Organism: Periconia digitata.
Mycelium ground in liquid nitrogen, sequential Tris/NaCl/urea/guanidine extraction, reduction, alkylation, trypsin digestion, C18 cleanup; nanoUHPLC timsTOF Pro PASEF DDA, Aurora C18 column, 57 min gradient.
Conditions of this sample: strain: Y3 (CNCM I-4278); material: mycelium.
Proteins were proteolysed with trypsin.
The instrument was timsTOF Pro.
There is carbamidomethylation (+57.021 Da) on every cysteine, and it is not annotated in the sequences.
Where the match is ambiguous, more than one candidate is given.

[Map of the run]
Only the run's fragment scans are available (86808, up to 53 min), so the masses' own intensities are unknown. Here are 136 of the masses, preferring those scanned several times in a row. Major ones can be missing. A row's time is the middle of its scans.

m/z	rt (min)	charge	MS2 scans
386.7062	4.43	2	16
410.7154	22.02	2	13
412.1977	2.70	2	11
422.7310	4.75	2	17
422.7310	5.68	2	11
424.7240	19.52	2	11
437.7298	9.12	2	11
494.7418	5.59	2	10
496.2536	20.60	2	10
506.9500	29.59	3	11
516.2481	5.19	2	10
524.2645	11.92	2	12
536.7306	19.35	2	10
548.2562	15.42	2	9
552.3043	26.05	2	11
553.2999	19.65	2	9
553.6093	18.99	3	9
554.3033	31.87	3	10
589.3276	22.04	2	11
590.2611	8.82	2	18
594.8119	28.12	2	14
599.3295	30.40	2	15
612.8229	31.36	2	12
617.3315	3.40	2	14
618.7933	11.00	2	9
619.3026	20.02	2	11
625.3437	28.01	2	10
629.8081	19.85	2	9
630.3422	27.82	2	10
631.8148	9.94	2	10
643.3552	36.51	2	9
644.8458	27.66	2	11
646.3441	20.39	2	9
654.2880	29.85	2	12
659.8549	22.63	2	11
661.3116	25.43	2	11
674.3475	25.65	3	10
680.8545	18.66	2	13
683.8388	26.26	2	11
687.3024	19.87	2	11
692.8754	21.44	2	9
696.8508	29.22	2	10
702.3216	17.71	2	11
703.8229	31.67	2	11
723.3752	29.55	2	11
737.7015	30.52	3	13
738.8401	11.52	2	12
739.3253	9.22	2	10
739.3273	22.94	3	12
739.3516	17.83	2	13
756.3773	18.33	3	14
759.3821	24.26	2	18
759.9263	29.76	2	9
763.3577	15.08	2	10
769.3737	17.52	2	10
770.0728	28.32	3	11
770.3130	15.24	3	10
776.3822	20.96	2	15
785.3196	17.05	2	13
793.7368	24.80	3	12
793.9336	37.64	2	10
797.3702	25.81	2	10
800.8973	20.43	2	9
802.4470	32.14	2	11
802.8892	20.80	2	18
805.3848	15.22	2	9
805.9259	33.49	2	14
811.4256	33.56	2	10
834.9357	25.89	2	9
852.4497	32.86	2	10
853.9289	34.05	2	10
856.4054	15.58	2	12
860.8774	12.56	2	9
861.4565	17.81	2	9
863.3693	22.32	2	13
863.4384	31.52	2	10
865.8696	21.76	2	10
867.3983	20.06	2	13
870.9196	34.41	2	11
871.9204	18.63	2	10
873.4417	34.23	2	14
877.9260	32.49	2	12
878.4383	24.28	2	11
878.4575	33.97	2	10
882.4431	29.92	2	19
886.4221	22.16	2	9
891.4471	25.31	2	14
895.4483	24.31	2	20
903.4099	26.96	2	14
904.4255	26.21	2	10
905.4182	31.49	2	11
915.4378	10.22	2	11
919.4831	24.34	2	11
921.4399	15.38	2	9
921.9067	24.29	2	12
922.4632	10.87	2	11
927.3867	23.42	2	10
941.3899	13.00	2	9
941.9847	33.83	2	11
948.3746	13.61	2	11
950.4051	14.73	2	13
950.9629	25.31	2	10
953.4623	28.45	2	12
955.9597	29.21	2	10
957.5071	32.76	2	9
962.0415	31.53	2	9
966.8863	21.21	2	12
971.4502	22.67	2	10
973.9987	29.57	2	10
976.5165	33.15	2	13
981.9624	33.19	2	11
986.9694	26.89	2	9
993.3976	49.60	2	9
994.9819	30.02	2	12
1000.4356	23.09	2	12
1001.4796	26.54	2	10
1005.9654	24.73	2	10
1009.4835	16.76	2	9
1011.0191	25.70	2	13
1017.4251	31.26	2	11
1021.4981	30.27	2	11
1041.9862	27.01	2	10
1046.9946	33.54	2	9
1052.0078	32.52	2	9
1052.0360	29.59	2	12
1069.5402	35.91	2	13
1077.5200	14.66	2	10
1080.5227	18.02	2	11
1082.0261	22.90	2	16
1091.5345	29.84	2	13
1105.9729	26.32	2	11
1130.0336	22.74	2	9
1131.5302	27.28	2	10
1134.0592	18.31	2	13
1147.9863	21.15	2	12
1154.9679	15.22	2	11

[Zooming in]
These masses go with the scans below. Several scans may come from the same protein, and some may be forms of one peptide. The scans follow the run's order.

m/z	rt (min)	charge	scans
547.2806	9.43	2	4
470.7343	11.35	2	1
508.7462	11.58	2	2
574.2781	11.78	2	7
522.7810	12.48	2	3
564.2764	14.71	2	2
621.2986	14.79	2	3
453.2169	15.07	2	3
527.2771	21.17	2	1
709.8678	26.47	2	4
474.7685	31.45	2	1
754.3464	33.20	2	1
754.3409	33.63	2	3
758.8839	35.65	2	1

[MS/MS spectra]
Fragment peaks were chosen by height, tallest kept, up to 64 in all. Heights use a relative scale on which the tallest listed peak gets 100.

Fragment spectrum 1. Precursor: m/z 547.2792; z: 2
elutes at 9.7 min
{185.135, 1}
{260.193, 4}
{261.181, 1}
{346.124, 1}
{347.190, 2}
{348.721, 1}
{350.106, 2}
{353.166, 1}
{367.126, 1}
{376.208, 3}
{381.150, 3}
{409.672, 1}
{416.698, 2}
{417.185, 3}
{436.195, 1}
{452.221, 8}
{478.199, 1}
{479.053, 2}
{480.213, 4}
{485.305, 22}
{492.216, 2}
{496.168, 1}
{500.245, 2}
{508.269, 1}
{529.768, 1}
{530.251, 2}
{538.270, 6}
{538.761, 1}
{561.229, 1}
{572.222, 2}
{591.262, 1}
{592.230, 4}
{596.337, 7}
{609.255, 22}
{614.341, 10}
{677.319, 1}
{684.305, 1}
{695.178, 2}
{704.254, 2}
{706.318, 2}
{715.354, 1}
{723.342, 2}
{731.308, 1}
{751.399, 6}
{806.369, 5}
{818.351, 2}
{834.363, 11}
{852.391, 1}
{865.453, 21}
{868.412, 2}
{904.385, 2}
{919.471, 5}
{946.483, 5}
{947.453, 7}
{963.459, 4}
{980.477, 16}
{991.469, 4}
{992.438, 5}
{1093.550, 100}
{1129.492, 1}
Call: LDNHEPQLK
Confidence in the match: 99%
Fragment annotation:
y_2: 260.193
y_6^2: 376.208
NHE internal: 381.150
a_4: 452.221
NHEP internal: 478.199
b_4: 480.213
y_4: 485.305
HEPQ internal: 492.216
p-H2O^2: 538.270
p-NH3^2: 538.761
b_5-H2O: 591.262
b_5-NH3: 592.230
y_5-H2O: 596.337
b_5: 609.255
y_5: 614.341
b_6: 706.318
y_6: 751.399
a_7: 806.369
b_7: 834.363
y_7: 865.453
b_8: 947.453
y_8-NH3: 963.459
y_8: 980.477
p: 1093.550

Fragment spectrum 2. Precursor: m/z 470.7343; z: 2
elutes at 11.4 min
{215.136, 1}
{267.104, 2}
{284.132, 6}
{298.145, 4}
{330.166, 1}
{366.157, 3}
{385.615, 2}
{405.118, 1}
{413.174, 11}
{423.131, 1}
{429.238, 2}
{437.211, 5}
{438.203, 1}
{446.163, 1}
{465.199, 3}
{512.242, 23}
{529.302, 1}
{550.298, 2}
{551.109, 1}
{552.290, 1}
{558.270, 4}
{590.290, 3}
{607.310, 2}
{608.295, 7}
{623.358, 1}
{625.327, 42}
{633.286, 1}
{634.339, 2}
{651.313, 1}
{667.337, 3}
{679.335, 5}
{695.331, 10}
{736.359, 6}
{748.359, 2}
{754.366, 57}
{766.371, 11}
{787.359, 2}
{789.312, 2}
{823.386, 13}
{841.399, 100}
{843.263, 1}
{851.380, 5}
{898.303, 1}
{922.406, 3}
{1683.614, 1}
Call: VSEIVEHAG
Confidence in the match: 99%
Fragment annotation:
EH internal: 267.104
y_3: 284.132
SEI internal: 330.166
y_4: 413.174
VEHA internal: 437.211
y_5: 512.242
y_6-H2O: 607.310
y_6: 625.327
y_7-H2O: 736.359
y_7: 754.366
y_8-H2O: 823.386
y_8: 841.399

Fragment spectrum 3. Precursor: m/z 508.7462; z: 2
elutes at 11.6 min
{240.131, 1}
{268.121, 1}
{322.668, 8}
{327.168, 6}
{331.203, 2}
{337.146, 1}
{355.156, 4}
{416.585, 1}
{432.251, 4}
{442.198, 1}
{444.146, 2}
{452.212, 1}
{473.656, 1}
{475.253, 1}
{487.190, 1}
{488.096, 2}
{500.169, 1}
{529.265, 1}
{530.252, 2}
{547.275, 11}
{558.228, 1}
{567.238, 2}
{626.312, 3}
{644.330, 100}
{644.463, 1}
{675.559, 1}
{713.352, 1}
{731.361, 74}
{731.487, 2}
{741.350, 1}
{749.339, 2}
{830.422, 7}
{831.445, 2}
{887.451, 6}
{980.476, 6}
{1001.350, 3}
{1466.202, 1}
Call: unassigned

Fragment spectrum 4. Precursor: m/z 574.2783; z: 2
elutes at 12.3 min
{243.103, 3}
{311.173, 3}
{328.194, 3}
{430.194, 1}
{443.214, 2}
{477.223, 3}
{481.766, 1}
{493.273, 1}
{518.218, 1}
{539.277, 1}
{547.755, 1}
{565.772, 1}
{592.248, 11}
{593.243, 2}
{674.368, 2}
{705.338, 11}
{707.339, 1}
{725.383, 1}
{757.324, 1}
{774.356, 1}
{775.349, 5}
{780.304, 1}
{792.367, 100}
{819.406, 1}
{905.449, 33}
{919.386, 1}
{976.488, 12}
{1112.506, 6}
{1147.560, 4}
Call: GNAISIDNSEK
Confidence in the match: 99%
Fragment annotation:
b_3: 243.103
b_5: 443.214
y_4: 477.223
b_6-NH3: 539.277
p-NH3^2: 565.772
y_5: 592.248
y_6: 705.338
y_7-H2O: 774.356
y_7-NH3: 775.349
y_7: 792.367
y_8: 905.449
y_9: 976.488

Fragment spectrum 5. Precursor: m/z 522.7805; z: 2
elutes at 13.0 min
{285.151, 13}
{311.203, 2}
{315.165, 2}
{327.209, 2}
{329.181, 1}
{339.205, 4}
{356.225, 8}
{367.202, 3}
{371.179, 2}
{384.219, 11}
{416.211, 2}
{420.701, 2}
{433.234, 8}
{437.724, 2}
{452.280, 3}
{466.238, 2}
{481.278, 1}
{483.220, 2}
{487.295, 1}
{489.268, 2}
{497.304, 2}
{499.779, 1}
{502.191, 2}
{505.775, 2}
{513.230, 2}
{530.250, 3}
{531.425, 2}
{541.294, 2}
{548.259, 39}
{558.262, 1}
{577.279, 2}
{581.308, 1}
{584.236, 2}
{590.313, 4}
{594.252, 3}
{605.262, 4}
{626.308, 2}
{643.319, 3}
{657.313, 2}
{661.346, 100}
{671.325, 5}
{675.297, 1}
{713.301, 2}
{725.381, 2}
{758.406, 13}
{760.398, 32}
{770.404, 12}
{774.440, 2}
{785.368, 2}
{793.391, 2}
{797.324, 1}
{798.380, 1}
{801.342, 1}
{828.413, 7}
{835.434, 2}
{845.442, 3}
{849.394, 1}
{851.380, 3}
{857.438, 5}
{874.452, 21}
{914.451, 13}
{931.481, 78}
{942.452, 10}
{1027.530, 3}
Call: LGNVIDSQAK
Confidence in the match: 99%
Fragment annotation:
b_3: 285.151
y_3-NH3: 329.181
a_4: 356.225
b_4: 384.219
y_4-NH3: 416.211
y_4: 433.234
y_8^2: 437.724
y_9^2: 466.238
b_5: 497.304
y_5-H2O: 530.250
y_5: 548.259
y_6: 661.346
y_7: 760.398
y_8-NH3: 857.438
y_8: 874.452
y_9-NH3: 914.451
y_9: 931.481

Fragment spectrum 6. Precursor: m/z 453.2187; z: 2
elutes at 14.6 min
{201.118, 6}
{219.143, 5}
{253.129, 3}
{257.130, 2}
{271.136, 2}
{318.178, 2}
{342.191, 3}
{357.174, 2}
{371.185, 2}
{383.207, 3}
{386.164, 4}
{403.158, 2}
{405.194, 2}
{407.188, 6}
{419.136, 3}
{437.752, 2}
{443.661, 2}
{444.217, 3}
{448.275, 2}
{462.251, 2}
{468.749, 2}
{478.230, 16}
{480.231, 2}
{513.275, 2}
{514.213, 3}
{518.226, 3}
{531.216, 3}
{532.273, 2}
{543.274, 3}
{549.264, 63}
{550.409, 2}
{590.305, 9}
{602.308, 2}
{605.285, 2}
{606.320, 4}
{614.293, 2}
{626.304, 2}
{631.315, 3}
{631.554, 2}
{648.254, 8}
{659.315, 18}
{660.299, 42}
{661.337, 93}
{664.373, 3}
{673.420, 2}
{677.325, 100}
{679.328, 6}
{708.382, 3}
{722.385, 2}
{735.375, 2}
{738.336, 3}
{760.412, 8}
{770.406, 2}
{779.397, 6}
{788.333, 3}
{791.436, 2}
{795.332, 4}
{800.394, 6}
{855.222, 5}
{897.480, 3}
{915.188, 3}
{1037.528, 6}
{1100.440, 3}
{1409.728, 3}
Call: DLQAAMEK
Confidence in the match: 75%
Not ruled out: anything else, probability 25%
Fragment annotation:
a_2: 201.118
QAA internal: 271.136
b_3: 357.174
AAME internal: 403.158
y_3: 407.188
p-H2O^2: 444.217
y_4: 478.230
y_5: 549.264
y_6-H2O: 659.315
y_6-NH3: 660.299
y_6: 677.325

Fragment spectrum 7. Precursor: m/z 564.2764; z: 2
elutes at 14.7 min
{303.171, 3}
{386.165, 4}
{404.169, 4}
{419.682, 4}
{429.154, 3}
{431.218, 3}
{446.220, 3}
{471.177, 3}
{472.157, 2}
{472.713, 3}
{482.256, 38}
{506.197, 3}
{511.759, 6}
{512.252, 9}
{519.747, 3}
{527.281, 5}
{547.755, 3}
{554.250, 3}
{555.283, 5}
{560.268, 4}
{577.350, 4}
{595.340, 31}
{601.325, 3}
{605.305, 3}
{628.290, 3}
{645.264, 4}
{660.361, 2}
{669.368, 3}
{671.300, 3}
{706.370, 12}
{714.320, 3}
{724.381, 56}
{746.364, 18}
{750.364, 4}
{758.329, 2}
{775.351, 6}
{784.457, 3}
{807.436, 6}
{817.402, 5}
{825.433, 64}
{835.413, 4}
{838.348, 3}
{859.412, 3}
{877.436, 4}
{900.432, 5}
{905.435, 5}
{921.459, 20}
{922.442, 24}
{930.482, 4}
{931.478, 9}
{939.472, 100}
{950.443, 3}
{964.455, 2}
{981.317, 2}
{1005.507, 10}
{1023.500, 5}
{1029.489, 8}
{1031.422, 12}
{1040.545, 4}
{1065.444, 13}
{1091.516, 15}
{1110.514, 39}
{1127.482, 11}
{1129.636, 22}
Call: STNTEIFTSK
Confidence in the match: 99%
Fragment annotation:
b_4-H2O: 386.165
b_4: 404.169
y_4: 482.256
y_9-H2O^2: 511.759
y_9-NH3^2: 512.252
y_5: 595.340
b_6-H2O: 628.290
y_6-H2O: 706.370
y_6: 724.381
b_7-H2O: 775.351
y_7: 825.433
y_8-H2O: 921.459
y_8-NH3: 922.442
y_8: 939.472
y_9-NH3: 1023.500

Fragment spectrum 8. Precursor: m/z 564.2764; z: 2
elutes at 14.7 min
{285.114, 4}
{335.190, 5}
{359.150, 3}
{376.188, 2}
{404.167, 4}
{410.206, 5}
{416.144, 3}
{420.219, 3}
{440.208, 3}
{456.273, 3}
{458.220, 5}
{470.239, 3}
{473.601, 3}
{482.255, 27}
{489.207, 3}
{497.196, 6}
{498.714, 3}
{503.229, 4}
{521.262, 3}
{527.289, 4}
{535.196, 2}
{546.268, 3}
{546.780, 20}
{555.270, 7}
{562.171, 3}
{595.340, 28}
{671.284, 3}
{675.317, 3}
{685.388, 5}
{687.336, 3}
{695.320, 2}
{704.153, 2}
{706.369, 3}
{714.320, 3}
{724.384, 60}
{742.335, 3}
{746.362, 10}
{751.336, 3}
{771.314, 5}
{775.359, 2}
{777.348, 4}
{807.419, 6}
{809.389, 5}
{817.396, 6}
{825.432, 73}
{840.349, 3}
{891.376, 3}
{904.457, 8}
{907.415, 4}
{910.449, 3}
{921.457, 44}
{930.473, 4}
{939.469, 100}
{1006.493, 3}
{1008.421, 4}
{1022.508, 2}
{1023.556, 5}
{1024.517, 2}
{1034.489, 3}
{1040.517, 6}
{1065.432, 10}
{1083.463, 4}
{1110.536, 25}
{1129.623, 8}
The same precursor as scan 7 and at about the same time. The peaks in common include that scan's y_4, y_5, y_6, y_7 and y_8.
Call: STNTEIFTSK
Confidence in the match: 99%
Fragment annotation:
b_3-H2O: 285.114
y_3: 335.190
NTEI internal: 458.220
y_8^2: 470.239
y_4: 482.255
p-H2O^2: 555.270
y_5: 595.340
y_6-H2O: 706.369
y_6: 724.384
b_7-H2O: 775.359
y_7-H2O: 807.419
y_7: 825.432
y_8-H2O: 921.457
y_8: 939.469
y_9-H2O: 1022.508
y_9: 1040.517

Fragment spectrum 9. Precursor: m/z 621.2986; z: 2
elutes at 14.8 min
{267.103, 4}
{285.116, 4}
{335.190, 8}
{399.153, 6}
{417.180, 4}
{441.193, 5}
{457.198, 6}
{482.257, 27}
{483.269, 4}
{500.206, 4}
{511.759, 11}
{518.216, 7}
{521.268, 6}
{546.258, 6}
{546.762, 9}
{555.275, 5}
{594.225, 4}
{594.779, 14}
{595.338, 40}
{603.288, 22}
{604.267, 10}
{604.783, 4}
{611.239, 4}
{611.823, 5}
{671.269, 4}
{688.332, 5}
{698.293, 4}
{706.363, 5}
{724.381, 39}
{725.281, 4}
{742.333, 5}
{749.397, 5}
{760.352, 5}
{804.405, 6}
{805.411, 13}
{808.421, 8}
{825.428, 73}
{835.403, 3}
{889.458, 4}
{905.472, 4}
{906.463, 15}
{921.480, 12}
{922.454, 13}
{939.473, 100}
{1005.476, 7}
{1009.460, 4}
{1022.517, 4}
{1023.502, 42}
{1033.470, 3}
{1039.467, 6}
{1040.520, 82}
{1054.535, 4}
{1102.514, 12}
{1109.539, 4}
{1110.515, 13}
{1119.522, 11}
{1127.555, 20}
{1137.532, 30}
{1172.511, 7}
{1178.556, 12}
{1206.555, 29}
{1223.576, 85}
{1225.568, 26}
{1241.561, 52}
Against scan 7, this peptide measures about 114.04 Da heavier. Recurring here: scan 7's y_4, y_5, y_6, y_7 and y_8. Moved by the same mass: that scan's b_4 to 518.216 (b_5 here).
Call: NSTNTEIFTSK
Confidence in the match: 99%
Fragment annotation:
b_3-H2O: 285.116
y_3: 335.190
y_4: 482.257
b_5-H2O: 500.206
y_9-H2O^2: 511.759
b_5: 518.216
y_10-H2O^2: 555.275
y_5: 595.338
y_6-H2O: 706.363
y_6: 724.381
b_7-H2O: 742.333
y_7: 825.428
y_8-NH3: 922.454
y_8: 939.473
y_9-H2O: 1022.517
y_9-NH3: 1023.502
y_9: 1040.520
y_10-H2O: 1109.539
y_10-NH3: 1110.515
y_10: 1127.555

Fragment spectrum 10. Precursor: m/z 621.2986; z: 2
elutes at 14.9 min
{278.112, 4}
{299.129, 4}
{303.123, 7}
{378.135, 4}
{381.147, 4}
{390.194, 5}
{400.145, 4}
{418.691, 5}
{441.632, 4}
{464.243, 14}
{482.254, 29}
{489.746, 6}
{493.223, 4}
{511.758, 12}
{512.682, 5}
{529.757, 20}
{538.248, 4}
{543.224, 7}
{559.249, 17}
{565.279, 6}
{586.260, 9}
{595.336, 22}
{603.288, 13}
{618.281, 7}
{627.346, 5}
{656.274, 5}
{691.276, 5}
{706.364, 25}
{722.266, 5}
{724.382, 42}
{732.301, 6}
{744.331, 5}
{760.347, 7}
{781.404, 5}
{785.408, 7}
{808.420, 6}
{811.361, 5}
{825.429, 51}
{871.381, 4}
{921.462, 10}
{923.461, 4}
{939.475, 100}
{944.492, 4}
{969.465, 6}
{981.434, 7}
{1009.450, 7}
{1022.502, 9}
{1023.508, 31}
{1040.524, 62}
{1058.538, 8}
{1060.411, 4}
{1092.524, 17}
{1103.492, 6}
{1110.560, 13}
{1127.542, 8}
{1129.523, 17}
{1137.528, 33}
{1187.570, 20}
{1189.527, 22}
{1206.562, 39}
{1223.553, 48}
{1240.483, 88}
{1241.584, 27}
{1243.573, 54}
The same precursor as scan 9 and at about the same time. Recurring here: scan 9's y_4, y_5, y_6, y_7, y_8, y_9 and y_10.
Call: NSTNTEIFTSK
Confidence in the match: 99%
Fragment annotation:
b_3: 303.123
b_4-NH3: 400.145
y_4-H2O: 464.243
y_4: 482.254
y_9-H2O^2: 511.758
y_5: 595.336
y_6-H2O: 706.364
y_6: 724.382
b_7: 760.347
y_7-NH3: 808.420
y_7: 825.429
y_8-H2O: 921.462
y_8: 939.475
y_9-H2O: 1022.502
y_9-NH3: 1023.508
y_9: 1040.524
y_10: 1127.542
p: 1241.584

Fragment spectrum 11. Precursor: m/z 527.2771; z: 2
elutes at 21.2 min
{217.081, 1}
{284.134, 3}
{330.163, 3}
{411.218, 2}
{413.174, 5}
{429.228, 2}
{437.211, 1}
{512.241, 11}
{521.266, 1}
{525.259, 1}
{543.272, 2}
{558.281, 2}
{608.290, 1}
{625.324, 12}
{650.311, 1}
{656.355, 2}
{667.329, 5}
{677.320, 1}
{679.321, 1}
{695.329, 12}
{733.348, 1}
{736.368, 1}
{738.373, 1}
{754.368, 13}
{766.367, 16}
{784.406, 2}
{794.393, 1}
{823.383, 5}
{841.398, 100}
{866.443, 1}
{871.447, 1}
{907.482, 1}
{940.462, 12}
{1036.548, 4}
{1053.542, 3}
Compared with scan 2, this peptide measures about 113.09 Da heavier. Shared peaks include scan 2's y_3, y_4, y_5, y_6, y_7 and y_8.
Call: LVSEIVEHAG
Confidence in the match: 99%
Fragment annotation:
SE internal: 217.081
y_3: 284.134
SEI internal: 330.163
b_4-H2O: 411.218
y_4: 413.174
b_4: 429.228
VEHA internal: 437.211
y_5: 512.241
y_6: 625.324
y_7: 754.368
y_8-H2O: 823.383
y_8: 841.398
b_8: 907.482
y_9: 940.462
p: 1053.542

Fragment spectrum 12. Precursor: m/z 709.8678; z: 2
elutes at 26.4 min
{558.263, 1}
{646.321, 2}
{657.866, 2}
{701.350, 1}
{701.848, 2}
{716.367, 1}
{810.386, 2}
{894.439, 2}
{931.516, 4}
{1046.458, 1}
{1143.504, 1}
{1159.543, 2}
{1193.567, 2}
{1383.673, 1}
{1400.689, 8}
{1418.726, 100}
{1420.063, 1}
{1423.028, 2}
Call: KPDIATCMEILK
Confidence in the match: 90%
Fragment annotation:
p-NH3^2: 701.350
p-NH3^2+i: 701.848
y_7: 894.439
b_9: 1046.458
b_10: 1159.543
y_10: 1193.567

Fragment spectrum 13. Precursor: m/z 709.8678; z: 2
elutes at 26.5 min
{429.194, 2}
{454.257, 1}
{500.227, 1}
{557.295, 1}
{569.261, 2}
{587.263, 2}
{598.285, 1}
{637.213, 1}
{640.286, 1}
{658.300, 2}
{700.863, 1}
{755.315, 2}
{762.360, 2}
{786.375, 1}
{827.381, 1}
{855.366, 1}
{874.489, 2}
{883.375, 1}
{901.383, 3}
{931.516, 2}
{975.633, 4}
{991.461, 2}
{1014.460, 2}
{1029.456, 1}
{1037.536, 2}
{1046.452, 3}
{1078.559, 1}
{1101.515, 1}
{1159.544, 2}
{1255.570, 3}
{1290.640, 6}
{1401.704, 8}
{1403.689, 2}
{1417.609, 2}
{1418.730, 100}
Call: KPDIATCMEILK
Confidence in the match: 90%
Fragment annotation:
b_4: 454.257
p-H2O^2: 700.863
b_7: 786.375
b_9: 1046.452
y_9: 1078.559
b_10: 1159.544
y_11: 1290.640
p: 1418.730

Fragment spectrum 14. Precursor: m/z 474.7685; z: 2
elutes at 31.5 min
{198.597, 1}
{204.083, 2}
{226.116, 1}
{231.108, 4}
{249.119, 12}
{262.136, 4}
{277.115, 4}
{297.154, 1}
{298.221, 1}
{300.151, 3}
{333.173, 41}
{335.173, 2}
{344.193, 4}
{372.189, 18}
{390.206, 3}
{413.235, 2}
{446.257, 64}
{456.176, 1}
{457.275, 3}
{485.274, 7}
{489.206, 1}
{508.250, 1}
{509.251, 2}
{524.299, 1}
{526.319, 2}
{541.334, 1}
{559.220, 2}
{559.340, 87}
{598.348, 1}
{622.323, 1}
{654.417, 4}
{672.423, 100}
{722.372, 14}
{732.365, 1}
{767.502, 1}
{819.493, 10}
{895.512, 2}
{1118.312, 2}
Call: EFLLIADK
Confidence in the match: 99%
Fragment annotation:
a_2: 249.119
y_2: 262.136
b_2: 277.115
IAD internal: 300.151
y_3: 333.173
b_3-H2O: 372.189
b_3: 390.206
LIAD internal: 413.235
y_4: 446.257
b_4-H2O: 485.274
y_5-H2O: 541.334
y_5: 559.340
b_5-H2O: 598.348
y_6-H2O: 654.417
y_6: 672.423
y_7: 819.493

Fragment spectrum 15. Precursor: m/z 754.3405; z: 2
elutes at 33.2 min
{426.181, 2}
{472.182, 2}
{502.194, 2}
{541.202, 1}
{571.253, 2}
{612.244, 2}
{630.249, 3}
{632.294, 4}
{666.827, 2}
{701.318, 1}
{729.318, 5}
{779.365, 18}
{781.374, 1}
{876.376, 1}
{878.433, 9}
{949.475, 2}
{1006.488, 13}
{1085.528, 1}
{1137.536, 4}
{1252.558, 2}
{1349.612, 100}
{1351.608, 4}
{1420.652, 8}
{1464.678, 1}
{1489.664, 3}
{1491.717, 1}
Call: SAPDMGAVFDDLNR
Confidence in the match: 99%
Fragment annotation:
PDMGA internal: 472.182
b_5: 502.194
b_6-H2O: 541.202
PDMGAV internal: 571.253
b_7-H2O: 612.244
b_7: 630.249
y_5: 632.294
b_8: 729.318
y_6: 779.365
b_9: 876.376
y_7: 878.433
y_8: 949.475
y_9: 1006.488
y_10: 1137.536
y_11: 1252.558
y_12: 1349.612
y_13: 1420.652

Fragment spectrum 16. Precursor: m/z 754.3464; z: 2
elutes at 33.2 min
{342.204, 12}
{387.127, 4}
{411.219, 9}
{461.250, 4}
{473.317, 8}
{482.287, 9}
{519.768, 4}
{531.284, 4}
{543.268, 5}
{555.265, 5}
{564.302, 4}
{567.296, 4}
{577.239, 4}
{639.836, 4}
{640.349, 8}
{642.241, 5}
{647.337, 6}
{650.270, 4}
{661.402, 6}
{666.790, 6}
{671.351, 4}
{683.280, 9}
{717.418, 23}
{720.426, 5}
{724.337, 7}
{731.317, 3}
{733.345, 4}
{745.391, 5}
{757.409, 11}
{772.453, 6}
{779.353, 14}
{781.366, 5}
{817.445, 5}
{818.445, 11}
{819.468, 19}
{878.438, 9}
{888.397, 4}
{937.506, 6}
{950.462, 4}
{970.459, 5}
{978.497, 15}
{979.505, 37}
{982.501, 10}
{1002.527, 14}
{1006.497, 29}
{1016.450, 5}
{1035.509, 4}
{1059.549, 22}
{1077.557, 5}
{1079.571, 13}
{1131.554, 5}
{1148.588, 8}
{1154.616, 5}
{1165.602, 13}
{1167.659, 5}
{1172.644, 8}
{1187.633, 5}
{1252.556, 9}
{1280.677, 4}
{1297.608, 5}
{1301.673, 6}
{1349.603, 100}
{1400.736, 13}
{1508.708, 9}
Same precursor as scan 15 and at about the same time. Recurring here: that scan's y_6, y_7, y_9, y_11 and y_12.
Call: SAPDMGAVFDDLNR
Confidence in the match: 90%
Fragment annotation:
y_12-NH3^2: 666.790
y_6: 779.353
y_7: 878.438
y_9: 1006.497
y_11: 1252.556
y_12: 1349.603

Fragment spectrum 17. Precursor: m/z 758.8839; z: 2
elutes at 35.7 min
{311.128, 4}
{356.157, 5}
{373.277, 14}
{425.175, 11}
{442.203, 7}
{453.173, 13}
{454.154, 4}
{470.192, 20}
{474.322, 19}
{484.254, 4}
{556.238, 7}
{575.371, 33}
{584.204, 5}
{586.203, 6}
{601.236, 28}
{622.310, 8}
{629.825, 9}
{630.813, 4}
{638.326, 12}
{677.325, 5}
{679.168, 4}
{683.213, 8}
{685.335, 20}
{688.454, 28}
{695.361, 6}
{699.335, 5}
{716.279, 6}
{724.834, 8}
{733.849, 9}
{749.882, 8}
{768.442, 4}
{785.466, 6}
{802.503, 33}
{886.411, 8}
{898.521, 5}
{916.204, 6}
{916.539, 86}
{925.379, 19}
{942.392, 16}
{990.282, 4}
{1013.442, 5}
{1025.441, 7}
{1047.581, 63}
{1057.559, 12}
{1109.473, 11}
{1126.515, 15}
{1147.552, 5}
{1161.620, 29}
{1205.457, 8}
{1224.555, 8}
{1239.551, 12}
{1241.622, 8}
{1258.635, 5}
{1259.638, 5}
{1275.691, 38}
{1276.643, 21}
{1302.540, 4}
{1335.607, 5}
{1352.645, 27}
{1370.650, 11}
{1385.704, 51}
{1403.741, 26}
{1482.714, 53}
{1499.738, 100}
Call: (+42.01)-AQNNMNNLTTLIK
Confidence in the match: 99%
Fragment annotation:
b_3: 356.157
y_3: 373.277
a_4: 442.203
b_4-NH3: 453.173
b_4: 470.192
y_4: 474.322
y_5: 575.371
b_5-NH3: 584.204
b_5: 601.236
y_11-NH3^2: 629.825
y_11^2: 638.326
y_6: 688.454
p-H2O^2: 749.882
y_7-NH3: 785.466
y_7: 802.503
y_8-H2O: 898.521
y_8: 916.539
b_8-NH3: 925.379
b_8: 942.392
b_9-H2O: 1025.441
y_9: 1047.581
b_10-H2O: 1126.515
y_10: 1161.620
b_11-H2O: 1239.551
y_11-NH3: 1258.635
y_11-NH3+i: 1259.638
y_11: 1275.691
b_12-H2O: 1352.645
b_12: 1370.650
y_12-H2O: 1385.704
y_12: 1403.741

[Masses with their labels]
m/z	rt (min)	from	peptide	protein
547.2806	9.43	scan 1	LDNHEPQLK	Adenylyl cyclase-associated protein (A0A9W4UAR5)
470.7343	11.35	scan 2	VSEIVEHAG	Adenylyl cyclase-associated protein (A0A9W4UAR5)
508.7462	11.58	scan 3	not assigned	-
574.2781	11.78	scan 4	GNAISIDNSEK	Adenylyl cyclase-associated protein (A0A9W4UAR5)
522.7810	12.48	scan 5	LGNVIDSQAK	Adenylyl cyclase-associated protein (A0A9W4UAR5)
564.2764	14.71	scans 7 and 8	STNTEIFTSK	Adenylyl cyclase-associated protein (A0A9W4UAR5)
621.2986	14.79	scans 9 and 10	NSTNTEIFTSK	Adenylyl cyclase-associated protein (A0A9W4UAR5)
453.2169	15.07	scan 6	DLQAAMEK (uncertain)	Adenylyl cyclase-associated protein (A0A9W4UAR5), if the peptide is right
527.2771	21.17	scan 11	LVSEIVEHAG	Adenylyl cyclase-associated protein (A0A9W4UAR5)
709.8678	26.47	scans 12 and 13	KPDIATCMEILK	Adenylyl cyclase-associated protein (A0A9W4UAR5)
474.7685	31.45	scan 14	EFLLIADK	Adenylyl cyclase-associated protein (A0A9W4UAR5)
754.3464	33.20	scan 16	SAPDMGAVFDDLNR	Adenylyl cyclase-associated protein (A0A9W4UAR5)
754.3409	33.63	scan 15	SAPDMGAVFDDLNR	Adenylyl cyclase-associated protein (A0A9W4UAR5)
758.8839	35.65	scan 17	(+42.01)-AQNNMNNLTTLIK	Adenylyl cyclase-associated protein (A0A9W4UAR5)

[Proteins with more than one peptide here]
- Scans 1, 2, 4, 5, 7, 8, 9, 10, 11, 12, 13, 14, 15, 16 and 17: 11 peptides of Adenylyl cyclase-associated protein (PDIGIT_LOCUS4332, A0A9W4UAR5). These scans cover residues 2-14, 88-97, 108-115, 118-129, 143-151, 293-306, 414-424, 470-480 and 513-522 of its 522 residues. Scan 6 may belong here too.